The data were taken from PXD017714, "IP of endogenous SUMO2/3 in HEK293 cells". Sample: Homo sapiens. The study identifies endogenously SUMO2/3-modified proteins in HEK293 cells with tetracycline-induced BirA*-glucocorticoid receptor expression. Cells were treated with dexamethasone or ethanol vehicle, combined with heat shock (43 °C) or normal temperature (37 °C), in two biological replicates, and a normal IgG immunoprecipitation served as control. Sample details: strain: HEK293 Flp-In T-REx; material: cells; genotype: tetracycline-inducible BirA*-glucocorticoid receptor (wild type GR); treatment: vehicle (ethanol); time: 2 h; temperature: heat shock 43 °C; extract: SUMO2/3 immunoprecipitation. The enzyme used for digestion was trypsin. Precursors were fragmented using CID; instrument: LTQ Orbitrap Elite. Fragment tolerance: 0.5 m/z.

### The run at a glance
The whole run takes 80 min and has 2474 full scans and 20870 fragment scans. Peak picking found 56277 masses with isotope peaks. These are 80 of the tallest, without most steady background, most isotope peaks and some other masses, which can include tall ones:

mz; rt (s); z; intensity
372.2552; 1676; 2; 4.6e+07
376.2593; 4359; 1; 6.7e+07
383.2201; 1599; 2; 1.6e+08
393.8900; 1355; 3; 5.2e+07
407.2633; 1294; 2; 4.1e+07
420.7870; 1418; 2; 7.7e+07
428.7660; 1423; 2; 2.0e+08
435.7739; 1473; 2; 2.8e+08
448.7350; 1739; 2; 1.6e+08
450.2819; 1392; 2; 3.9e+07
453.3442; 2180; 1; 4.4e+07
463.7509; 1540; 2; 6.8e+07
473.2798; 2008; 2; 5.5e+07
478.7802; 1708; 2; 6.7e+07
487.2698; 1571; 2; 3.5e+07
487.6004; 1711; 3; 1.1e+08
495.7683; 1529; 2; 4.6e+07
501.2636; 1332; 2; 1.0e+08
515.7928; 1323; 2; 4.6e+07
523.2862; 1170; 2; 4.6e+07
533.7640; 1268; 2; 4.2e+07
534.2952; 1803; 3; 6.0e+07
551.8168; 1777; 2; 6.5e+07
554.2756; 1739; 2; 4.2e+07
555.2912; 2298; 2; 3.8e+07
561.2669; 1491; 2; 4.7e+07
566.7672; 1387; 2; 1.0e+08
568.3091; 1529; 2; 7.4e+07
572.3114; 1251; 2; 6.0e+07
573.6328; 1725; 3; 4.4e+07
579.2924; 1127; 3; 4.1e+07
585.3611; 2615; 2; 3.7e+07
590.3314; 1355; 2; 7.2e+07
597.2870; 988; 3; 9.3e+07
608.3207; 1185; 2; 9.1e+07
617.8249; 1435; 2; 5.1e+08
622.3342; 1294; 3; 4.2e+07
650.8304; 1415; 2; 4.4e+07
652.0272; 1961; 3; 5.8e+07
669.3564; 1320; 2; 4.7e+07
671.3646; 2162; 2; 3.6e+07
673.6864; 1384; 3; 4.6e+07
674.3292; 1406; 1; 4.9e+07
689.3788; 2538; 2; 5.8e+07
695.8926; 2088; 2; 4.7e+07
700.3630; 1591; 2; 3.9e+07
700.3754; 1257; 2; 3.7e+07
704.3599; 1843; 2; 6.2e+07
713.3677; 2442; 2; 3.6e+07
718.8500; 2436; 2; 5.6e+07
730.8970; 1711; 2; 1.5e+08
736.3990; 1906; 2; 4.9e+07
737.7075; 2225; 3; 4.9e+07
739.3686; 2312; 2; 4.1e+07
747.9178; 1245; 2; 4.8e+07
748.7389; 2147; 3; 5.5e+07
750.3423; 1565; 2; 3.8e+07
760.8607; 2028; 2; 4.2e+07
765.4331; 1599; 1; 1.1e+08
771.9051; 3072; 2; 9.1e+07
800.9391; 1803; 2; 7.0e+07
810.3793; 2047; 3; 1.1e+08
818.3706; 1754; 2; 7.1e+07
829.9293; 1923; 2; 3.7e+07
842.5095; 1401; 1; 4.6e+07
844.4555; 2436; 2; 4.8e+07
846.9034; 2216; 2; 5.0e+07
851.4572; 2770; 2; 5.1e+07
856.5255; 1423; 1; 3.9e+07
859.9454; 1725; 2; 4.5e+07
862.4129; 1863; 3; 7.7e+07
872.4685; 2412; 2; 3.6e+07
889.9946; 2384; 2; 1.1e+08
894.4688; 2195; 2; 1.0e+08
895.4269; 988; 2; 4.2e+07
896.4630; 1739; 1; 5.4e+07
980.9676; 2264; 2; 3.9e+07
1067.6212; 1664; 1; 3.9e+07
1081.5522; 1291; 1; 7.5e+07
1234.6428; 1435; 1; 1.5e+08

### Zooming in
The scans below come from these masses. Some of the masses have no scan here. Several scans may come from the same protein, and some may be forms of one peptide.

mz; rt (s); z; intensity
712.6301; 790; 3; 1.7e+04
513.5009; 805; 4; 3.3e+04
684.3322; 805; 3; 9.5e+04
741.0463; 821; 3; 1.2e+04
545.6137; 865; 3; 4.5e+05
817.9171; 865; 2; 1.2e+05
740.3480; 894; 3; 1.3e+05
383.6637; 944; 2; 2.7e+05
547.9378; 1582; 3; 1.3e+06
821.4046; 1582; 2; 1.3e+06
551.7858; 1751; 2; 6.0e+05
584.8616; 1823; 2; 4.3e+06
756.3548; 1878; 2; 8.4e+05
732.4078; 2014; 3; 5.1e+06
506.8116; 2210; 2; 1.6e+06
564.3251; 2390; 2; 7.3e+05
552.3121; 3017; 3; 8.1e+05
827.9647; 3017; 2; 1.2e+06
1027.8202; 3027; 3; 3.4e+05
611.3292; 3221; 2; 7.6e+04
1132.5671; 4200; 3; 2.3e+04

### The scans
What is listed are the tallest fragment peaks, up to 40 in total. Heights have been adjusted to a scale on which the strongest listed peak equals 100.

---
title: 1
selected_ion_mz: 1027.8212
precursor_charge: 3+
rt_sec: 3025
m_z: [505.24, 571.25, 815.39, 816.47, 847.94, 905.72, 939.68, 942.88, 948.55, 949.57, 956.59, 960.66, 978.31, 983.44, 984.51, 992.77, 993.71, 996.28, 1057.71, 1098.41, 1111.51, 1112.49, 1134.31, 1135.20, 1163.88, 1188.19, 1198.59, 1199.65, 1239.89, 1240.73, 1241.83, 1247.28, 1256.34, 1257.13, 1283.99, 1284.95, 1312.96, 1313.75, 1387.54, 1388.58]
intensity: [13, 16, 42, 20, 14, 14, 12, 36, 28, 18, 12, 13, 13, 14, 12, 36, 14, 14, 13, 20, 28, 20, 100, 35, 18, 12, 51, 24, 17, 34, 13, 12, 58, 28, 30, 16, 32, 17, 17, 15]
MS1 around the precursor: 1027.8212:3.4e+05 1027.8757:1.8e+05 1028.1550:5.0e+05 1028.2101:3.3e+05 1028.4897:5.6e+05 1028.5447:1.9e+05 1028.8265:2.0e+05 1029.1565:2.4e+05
Possible sequences: {"WAAELPFPADSSDPASQLSYSQEVGGPFK": 0.90}
Source protein: Forkhead box protein M1 (FOXM1, Q08050)
What each peak is: 505.24 -> y5; 948.55 -> y9; 1111.51 -> y10; 1198.59 -> y11; 847.94 -> y16(2+); 905.72 -> y17(2+); 992.77 -> y19(2+); 1134.31 -> y22(2+); 1256.34 -> y24(2+); 1312.96 -> y25(2+); 571.25 -> b5; 815.39 -> b7; 983.44 -> b9; 1098.41 -> b10; 1387.54 -> b13; 942.88 -> b18(2+); 1239.89 -> b23(2+); 1247.28 -> y24-18(2+); 816.47 -> b7 M+1; 949.57 -> y9 M+1; 1112.49 -> y10 M+1; 1199.65 -> y11 M+1; 1388.58 -> b13 M+1

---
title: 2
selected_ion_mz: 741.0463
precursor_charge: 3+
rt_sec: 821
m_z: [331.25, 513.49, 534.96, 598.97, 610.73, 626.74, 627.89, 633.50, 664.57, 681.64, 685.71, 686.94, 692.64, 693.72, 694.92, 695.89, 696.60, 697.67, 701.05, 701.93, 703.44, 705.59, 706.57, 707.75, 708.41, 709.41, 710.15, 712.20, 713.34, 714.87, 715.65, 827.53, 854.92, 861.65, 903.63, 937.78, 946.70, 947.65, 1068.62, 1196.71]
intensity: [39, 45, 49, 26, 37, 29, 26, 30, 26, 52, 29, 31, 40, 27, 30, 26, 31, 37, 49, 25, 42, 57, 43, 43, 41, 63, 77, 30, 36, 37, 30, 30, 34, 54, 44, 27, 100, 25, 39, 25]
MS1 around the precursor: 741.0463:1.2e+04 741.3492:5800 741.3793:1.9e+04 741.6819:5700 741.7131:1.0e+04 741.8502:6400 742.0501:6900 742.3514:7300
Possible sequences: {"KNQKPSQVN[Deamidated]GAPGSPTEPAGQK": 0.35, "KN[Deamidated]QKPSQVNGAPGSPTEPAGQK": 0.05, "other": 0.60}
The peaks do not settle the modification site.
Source protein: Myb-binding protein 1A (MYBBP1A, Q9BQG0), if the peptide is right
What each peak is, assuming the first: 827.53 -> y8; 1068.62 -> y11; 534.96 -> y11(2+); 1196.71 -> y13; 598.97 -> y13(2+); 513.49 -> b9(2+); 861.65 -> b17(2+)

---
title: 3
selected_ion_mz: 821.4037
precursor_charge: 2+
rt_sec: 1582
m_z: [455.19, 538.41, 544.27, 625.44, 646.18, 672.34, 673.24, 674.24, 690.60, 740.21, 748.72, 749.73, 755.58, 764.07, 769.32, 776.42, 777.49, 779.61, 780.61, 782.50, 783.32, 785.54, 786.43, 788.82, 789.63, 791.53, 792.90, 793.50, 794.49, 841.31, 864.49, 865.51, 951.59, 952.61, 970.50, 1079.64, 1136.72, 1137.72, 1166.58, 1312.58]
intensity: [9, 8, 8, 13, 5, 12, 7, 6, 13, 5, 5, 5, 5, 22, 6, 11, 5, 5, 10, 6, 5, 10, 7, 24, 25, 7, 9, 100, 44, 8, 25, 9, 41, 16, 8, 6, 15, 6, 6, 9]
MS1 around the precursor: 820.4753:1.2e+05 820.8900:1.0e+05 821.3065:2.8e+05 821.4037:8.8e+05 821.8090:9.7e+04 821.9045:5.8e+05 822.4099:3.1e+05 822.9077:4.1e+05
Possible sequences: {"DFNEGQSAPASHLIR": 0.99}
Source protein: Tumor protein p73 (TP73, O15350)
What each peak is: 538.41 -> y4; 625.44 -> y5; 793.50 -> y7; 864.49 -> y8; 951.59 -> y9; 1079.64 -> y10; 1136.72 -> y11; 690.60 -> y13(2+); 764.07 -> y14(2+); 776.42 -> y7-17; 777.49 -> y7-17 M+1; 794.49 -> y7 M+1; 865.51 -> y8 M+1; 952.61 -> y9 M+1; 1137.72 -> y11 M+1

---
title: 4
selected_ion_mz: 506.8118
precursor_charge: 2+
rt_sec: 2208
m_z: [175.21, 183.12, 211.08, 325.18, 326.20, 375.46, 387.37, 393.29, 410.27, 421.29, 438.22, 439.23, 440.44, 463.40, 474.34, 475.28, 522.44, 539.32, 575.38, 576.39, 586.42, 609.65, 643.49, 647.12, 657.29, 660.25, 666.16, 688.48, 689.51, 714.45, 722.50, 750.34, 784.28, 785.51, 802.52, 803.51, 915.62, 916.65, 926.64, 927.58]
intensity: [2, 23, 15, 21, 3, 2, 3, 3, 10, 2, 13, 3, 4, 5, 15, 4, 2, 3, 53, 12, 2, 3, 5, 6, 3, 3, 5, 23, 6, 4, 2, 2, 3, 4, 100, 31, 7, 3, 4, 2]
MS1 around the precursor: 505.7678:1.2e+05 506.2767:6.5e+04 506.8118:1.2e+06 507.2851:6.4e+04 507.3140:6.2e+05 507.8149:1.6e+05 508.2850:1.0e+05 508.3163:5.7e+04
Possible sequences: {"PLNITSLVR": 0.50, "PINITSLVR": 0.50}
I/L variants: identical fragment masses.
Source protein: E3 SUMO-protein ligase PIAS1 (PIAS1, O75925) (or a close relative)
What each peak is, assuming the first: 175.21 -> y1; 387.37 -> y3; 474.34 -> y4; 575.38 -> y5; 688.48 -> y6; 802.52 -> y7; 915.62 -> y8; 211.08 -> b2; 325.18 -> b3; 438.22 -> b4; 539.32 -> b5; 785.51 -> y7-17; 421.29 -> b4-17; 522.44 -> b5-17; 722.50 -> b7-17; 183.12 -> a2; 410.27 -> a4; 439.23 -> b4 M+1; 475.28 -> y4 M+1; 576.39 -> y5 M+1; 689.51 -> y6 M+1; 803.51 -> y7 M+1; 916.65 -> y8 M+1

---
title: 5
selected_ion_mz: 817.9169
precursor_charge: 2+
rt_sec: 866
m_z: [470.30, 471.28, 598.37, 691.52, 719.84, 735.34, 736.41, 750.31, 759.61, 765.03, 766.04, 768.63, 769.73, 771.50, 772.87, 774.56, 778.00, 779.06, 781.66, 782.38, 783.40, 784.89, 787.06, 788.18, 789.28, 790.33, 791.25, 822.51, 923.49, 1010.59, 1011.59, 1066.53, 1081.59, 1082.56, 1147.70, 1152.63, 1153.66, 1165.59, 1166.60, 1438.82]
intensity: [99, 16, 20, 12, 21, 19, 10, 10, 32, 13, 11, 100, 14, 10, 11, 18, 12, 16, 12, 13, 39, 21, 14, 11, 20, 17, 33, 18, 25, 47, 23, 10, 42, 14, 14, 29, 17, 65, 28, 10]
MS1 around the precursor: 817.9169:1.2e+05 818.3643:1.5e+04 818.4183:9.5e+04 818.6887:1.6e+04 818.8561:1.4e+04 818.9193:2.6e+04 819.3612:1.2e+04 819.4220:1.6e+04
Possible sequences: {"VPGTQAASTSHQPPTR": 0.99}
Source protein: NEDD4-binding protein 1 (N4BP1, O75113)
What each peak is: 470.30 -> y4; 598.37 -> y5; 735.34 -> y6; 822.51 -> y7; 923.49 -> y8; 1010.59 -> y9; 1081.59 -> y10; 1152.63 -> y11; 691.52 -> y13(2+); 1438.82 -> y14; 719.84 -> y14(2+); 768.63 -> y15(2+); 1165.59 -> b12; 759.61 -> y15-18(2+); 471.28 -> y4 M+1; 736.41 -> y6 M+1; 1011.59 -> y9 M+1; 1082.56 -> y10 M+1; 1153.66 -> y11 M+1; 1166.60 -> b12 M+1

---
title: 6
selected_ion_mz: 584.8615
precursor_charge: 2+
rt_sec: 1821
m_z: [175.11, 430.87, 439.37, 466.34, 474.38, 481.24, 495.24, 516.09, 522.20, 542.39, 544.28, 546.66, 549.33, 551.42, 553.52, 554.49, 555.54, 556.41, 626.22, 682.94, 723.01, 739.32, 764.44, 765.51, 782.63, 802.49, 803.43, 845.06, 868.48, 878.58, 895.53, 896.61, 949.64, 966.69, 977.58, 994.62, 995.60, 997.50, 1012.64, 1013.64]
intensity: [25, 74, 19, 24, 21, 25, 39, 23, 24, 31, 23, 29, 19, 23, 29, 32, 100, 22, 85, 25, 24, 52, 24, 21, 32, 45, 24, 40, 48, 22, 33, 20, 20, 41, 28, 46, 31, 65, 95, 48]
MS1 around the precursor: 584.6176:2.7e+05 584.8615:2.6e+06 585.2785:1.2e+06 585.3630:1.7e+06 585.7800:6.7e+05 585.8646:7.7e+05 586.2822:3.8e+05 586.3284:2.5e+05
Possible sequences: {"RPLNITSLVR": 0.50, "RPINITSLVR": 0.50}
I/L variants: identical fragment masses.
Source protein: E3 SUMO-protein ligase PIAS1 (PIAS1, O75925) (or a close relative)
What each peak is, assuming the first: 175.11 -> y1; 474.38 -> y4; 802.49 -> y7; 1012.64 -> y9; 481.24 -> b4; 895.53 -> b8; 994.62 -> b9; 764.44 -> b7-18; 878.58 -> b8-17; 977.58 -> b9-17; 803.43 -> y7 M+1; 896.61 -> b8 M+1; 995.60 -> b9 M+1; 1013.64 -> y9 M+1

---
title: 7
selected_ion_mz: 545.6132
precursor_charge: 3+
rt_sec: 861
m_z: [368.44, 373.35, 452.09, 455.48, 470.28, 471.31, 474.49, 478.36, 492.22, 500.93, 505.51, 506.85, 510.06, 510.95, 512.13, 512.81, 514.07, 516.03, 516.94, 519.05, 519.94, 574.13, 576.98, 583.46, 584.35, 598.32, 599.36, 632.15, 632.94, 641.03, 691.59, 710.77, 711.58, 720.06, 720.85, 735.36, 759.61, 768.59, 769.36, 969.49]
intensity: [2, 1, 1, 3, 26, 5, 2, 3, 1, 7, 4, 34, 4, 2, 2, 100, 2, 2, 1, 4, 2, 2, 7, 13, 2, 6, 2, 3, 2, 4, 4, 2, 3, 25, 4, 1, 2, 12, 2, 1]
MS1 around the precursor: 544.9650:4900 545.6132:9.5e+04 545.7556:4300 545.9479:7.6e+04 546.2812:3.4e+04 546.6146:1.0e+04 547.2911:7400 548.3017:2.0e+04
Same neutral mass as scan 5, in a different charge state and at about the same time. Shared peaks include that scan's y4, y5, y13(2+), y14(2+) and y15(2+).
Possible sequences: {"VPGTQAASTSHQPPTR": 0.99}
Source protein: NEDD4-binding protein 1 (N4BP1, O75113)
What each peak is: 470.28 -> y4; 598.32 -> y5; 368.44 -> y6(2+); 576.98 -> y11(2+); 641.03 -> y12(2+); 691.59 -> y13(2+); 720.06 -> y14(2+); 768.59 -> y15(2+); 512.81 -> y15(3+); 583.46 -> b12(2+); 506.85 -> y15-18(3+); 471.31 -> y4 M+1; 599.36 -> y5 M+1

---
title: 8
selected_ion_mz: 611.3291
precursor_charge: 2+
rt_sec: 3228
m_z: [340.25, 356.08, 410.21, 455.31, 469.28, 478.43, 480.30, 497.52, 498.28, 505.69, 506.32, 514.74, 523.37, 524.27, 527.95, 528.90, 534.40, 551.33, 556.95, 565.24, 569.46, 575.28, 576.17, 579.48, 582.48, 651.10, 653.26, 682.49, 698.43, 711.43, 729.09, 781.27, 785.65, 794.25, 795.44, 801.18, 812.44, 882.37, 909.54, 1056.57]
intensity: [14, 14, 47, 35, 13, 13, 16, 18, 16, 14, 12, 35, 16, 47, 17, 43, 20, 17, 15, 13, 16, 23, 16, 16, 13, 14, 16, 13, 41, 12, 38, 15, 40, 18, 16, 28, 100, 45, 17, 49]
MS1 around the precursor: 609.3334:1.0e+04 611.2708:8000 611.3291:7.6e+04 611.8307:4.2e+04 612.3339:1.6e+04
Possible sequences: {"ILLTQENPFF": 0.99}
Source protein: RNA cytosine C(5)-methyltransferase NSUN2 (NSUN2, Q08J23)
What each peak is: 410.21 -> y3; 524.27 -> y4; 653.26 -> y5; 781.27 -> y6; 882.37 -> y7; 340.25 -> b3; 569.46 -> b5; 698.43 -> b6; 812.44 -> b7; 909.54 -> b8; 1056.57 -> b9; 506.32 -> y4-18; 551.33 -> b5-18

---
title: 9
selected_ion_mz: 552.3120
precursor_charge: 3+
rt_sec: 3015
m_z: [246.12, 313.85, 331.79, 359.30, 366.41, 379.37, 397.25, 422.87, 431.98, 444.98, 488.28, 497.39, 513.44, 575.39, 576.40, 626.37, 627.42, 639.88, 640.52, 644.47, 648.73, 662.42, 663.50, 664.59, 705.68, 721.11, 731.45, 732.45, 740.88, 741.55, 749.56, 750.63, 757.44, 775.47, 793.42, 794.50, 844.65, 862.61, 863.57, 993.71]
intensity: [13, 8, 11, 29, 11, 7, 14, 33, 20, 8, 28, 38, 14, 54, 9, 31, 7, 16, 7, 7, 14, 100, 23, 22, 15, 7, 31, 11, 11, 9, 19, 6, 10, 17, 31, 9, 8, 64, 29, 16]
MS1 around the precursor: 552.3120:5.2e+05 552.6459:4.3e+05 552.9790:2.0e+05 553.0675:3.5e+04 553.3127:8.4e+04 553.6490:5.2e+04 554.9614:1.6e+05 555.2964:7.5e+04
Possible sequences: {"VPLPLAASLMSSELAR": 0.99}
Source protein: Forkhead box protein M1 (FOXM1, Q08050)
What each peak is: 246.12 -> y2; 359.30 -> y3; 575.39 -> y5; 662.42 -> y6; 793.42 -> y7; 397.25 -> y7(2+); 749.56 -> b8; 862.61 -> b9; 431.98 -> b9(2+); 705.68 -> b14(2+); 740.88 -> b15(2+); 775.47 -> y7-18; 444.98 -> y8-18(2+); 721.11 -> y14-18(2+); 366.41 -> b8-18(2+); 422.87 -> b9-18(2+); 639.88 -> b13-18(2+); 379.37 -> a4; 331.79 -> y6(2+) or b7(2+); 497.39 -> y9(2+) or b10(2+); 993.71 -> b10 or y9; 576.40 -> y5 M+1; 663.50 -> y6 M+1; 750.63 -> b8 M+1; 794.50 -> y7 M+1; 863.57 -> b9 M+1

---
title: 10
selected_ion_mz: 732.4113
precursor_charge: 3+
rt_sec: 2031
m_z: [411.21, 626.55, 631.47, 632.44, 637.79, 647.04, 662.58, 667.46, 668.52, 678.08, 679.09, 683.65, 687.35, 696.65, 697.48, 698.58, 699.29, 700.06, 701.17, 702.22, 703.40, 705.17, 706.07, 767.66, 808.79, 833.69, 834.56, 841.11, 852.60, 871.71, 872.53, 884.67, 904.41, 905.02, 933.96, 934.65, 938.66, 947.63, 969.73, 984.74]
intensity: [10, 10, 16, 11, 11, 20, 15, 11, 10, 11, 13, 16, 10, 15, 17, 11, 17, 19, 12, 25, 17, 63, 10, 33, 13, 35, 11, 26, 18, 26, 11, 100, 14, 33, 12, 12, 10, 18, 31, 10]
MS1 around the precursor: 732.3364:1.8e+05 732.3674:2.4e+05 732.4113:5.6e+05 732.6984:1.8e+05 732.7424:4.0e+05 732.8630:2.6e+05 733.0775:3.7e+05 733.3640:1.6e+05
Possible sequences: {"QEAVSM[Oxidation]IPPLLLNVRPHHK": 0.90}
Source protein: RNA cytosine C(5)-methyltransferase NSUN2 (NSUN2, Q08J23)
What each peak is: 662.58 -> y11(2+); 767.66 -> y13(2+); 841.11 -> y14(2+); 884.67 -> y15(2+); 933.96 -> y16(2+); 969.73 -> y17(2+); 411.21 -> b4-17; 947.63 -> b17-18(2+)

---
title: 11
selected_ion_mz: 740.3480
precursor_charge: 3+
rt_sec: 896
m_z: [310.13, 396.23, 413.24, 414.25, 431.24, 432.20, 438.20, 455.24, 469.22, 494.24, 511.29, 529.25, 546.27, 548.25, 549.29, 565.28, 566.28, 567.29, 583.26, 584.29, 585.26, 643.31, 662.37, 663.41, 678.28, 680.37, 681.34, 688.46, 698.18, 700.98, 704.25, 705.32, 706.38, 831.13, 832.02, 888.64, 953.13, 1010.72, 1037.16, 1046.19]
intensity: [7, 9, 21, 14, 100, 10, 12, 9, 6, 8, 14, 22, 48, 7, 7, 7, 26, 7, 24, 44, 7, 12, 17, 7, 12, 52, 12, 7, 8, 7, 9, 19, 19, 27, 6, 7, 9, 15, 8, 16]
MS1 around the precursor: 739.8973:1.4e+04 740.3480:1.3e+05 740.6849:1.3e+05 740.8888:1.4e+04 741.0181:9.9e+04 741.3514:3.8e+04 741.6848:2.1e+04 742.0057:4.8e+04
Possible sequences: {"KADEDHYREQQALNESSAK": 0.90}
Source protein: Tumor protein p73 (TP73, O15350)
What each peak is: 680.37 -> y12(2+); 831.13 -> y14(2+); 888.64 -> y15(2+); 953.13 -> y16(2+); 1010.72 -> y17(2+); 1046.19 -> y18(2+); 700.98 -> b11(2+); 678.28 -> b6-18; 529.25 -> b13(3+) or y10-18(2+)

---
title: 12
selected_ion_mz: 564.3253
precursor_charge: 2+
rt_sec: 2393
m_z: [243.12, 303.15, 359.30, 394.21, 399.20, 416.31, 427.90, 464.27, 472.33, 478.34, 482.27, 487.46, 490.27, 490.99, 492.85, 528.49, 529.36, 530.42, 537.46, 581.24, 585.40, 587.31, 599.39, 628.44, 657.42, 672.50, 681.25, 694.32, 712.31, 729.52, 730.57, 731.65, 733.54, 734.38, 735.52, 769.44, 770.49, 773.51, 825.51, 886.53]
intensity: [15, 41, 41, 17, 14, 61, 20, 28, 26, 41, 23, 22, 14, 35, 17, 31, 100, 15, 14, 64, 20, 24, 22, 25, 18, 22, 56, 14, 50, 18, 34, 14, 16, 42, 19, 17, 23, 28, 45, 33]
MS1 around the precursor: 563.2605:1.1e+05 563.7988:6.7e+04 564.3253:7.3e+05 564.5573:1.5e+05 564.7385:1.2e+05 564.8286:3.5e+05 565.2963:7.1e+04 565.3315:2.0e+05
Possible sequences: {"[Gln->pyro-Glu]-QLSSTVLLQR": 0.99}
Source protein: E3 SUMO-protein ligase PIAS1 (PIAS1, O75925)
What each peak is: 303.15 -> y2; 416.31 -> y3; 529.36 -> y4; 628.44 -> y5; 729.52 -> y6; 399.20 -> b4; 599.39 -> b6; 712.31 -> b7; 825.51 -> b8; 482.27 -> b5-18; 694.32 -> b7-18; 530.42 -> y4 M+1

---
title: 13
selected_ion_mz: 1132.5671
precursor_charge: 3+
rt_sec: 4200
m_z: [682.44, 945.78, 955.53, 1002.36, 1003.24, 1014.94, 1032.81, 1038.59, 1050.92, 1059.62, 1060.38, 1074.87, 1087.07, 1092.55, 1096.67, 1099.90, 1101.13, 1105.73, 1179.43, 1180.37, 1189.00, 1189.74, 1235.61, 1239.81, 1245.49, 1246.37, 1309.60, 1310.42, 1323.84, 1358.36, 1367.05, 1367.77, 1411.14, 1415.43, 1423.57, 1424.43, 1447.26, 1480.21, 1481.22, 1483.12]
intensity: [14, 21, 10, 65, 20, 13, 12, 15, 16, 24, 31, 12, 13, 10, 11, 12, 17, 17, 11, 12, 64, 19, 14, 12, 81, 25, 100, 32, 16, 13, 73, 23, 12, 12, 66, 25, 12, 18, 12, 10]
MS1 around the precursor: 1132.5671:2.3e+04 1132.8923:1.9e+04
Possible sequences: {"AFAM[Oxidation]IIDKLEEDINSSMTN[Deamidated]STAASRPPVTLR": 0.45, "AFAM[Oxidation]IIDKLEEDIN[Deamidated]SSMTNSTAASRPPVTLR": 0.25, "other": 0.30}
The peaks do not settle the modification site.
Source protein: Poly(rC)-binding protein 1 (PCBP1, Q15365), if the peptide is right
What each peak is, assuming the first: 682.44 -> y6; 945.78 -> y18(2+); 1002.36 -> y19(2+); 1060.38 -> y20(2+); 1189.00 -> y22(2+); 1245.49 -> y23(2+); 1309.60 -> y24(2+); 1367.05 -> y25(2+); 1423.57 -> y26(2+); 1480.21 -> y27(2+); 1074.87 -> b30(3+); 1105.73 -> b20-18(2+)

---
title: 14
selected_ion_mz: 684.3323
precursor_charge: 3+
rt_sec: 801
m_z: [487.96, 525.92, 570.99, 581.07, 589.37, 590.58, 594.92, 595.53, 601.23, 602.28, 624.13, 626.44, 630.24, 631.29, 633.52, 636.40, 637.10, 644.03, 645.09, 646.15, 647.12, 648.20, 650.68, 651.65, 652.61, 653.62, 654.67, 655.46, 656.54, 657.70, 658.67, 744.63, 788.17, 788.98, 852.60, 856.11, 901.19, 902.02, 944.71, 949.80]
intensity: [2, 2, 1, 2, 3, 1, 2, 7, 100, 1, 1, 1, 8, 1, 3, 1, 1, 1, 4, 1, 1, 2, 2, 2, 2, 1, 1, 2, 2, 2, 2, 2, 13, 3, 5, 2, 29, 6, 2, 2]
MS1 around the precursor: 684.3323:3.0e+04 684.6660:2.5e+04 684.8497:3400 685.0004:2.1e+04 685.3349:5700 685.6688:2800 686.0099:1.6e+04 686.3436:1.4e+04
Possible sequences: {"YSPESQAQSVHHQRPGSR": 0.90}
Source protein: Nuclear receptor corepressor 1 (NCOR1, O75376)
What each peak is: 645.09 -> y11(2+); 744.63 -> y13(2+); 788.17 -> y14(2+); 852.60 -> y15(2+); 901.19 -> y16(2+); 601.23 -> y16(3+); 630.24 -> y17(3+)

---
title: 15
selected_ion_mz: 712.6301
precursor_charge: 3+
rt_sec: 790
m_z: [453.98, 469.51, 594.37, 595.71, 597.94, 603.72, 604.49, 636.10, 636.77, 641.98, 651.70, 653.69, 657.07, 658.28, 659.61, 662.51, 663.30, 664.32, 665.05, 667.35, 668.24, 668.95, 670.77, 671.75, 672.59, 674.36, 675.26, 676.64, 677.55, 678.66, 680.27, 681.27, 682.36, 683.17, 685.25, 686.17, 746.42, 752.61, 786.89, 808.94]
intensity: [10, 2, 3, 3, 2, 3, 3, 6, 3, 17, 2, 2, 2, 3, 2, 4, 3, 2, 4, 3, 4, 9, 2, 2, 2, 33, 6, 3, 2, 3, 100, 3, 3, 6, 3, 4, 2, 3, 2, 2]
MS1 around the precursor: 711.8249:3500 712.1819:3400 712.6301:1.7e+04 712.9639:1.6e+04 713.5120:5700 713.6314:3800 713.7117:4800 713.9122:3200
Possible sequences: {"DNS[Phospho]NSDSEGEDRRPAGPPR": 0.20, "DNSNS[Phospho]DSEGEDRRPAGPPR": 0.15, "DNSNSDS[Phospho]EGEDRRPAGPPR": 0.15, "other": 0.50}
The peaks do not settle the modification site.
Source protein: NFATC2-interacting protein (NFATC2IP, Q8NCF5), if the peptide is right
What each peak is, assuming the first: 594.37 -> y6; 453.98 -> y8(2+); 668.95 -> y12(2+); 674.36 -> y18(3+); 641.98 -> y18-98(3+); 680.27 -> precursor-98(3+)

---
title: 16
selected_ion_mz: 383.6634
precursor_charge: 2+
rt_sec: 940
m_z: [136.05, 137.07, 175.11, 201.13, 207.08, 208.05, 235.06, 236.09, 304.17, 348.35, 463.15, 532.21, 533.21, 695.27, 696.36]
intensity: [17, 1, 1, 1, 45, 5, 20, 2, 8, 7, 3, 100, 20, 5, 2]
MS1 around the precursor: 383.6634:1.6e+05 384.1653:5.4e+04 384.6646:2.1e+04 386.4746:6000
Possible sequences: {"SSEDNSK": 0.85, "other": 0.15}
Source protein: C-X-C chemokine receptor type 6 (CXCR6, O00574)
What each peak is: 348.35 -> y3; 463.15 -> y4; 175.11 -> b2; 304.17 -> b3

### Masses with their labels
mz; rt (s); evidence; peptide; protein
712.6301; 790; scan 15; DNS[Phospho]NSDSEGEDRRPAGPPR (only a guess); NFATC2IP, if the peptide is right
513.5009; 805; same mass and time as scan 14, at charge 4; YSPESQAQSVHHQRPGSR; NCOR1
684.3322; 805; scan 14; YSPESQAQSVHHQRPGSR; NCOR1
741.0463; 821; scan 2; KNQKPSQVN[Deamidated]GAPGSPTEPAGQK (only a guess); MYBBP1A, if the peptide is right
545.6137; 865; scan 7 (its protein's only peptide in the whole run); VPGTQAASTSHQPPTR; N4BP1 (rests on one peptide)
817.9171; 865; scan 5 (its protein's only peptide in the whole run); VPGTQAASTSHQPPTR; N4BP1 (rests on one peptide)
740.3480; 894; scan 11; KADEDHYREQQALNESSAK; TP73
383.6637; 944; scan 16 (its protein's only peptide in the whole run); SSEDNSK; CXCR6 (rests on one peptide)
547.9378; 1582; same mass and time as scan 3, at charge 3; DFNEGQSAPASHLIR; TP73
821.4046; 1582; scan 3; DFNEGQSAPASHLIR; TP73
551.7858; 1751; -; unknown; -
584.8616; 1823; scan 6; RPLNITSLVR (I or L uncertain); PIAS1 (or a close relative)
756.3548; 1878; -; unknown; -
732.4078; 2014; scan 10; QEAVSM[Oxidation]IPPLLLNVRPHHK; NSUN2
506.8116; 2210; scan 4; PLNITSLVR (I or L uncertain); PIAS1 (or a close relative)
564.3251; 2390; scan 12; [Gln->pyro-Glu]-QLSSTVLLQR; PIAS1
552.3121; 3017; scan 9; VPLPLAASLMSSELAR; FOXM1
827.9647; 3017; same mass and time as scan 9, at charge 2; VPLPLAASLMSSELAR; FOXM1
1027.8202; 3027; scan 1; WAAELPFPADSSDPASQLSYSQEVGGPFK; FOXM1
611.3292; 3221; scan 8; ILLTQENPFF; NSUN2
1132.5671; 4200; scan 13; AFAM[Oxidation]IIDKLEEDINSSMTN[Deamidated]STAASRPPVTLR (only a guess); PCBP1, if the peptide is right

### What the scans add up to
- Scans 1 and 9: 2 peptides of Forkhead box protein M1 (FOXM1, Q08050). These scans cover residues 397-412 and 571-599 of its 763 residues.
- Scans 3 and 11: 2 peptides of Tumor protein p73 (TP73, O15350). These scans cover residues 202-216 and 303-321 of its 636 residues.
- Scans 4, 6 and 12: 3 peptides of E3 SUMO-protein ligase PIAS1 (PIAS1, O75925). These scans cover residues 248-257 and 287-296 of its 651 residues. 2 of the peptides could also come from a close relative.
- Scans 8 and 10: 2 peptides of RNA cytosine C(5)-methyltransferase NSUN2 (NSUN2, Q08J23). These scans cover residues 161-179 and 629-638 of its 767 residues.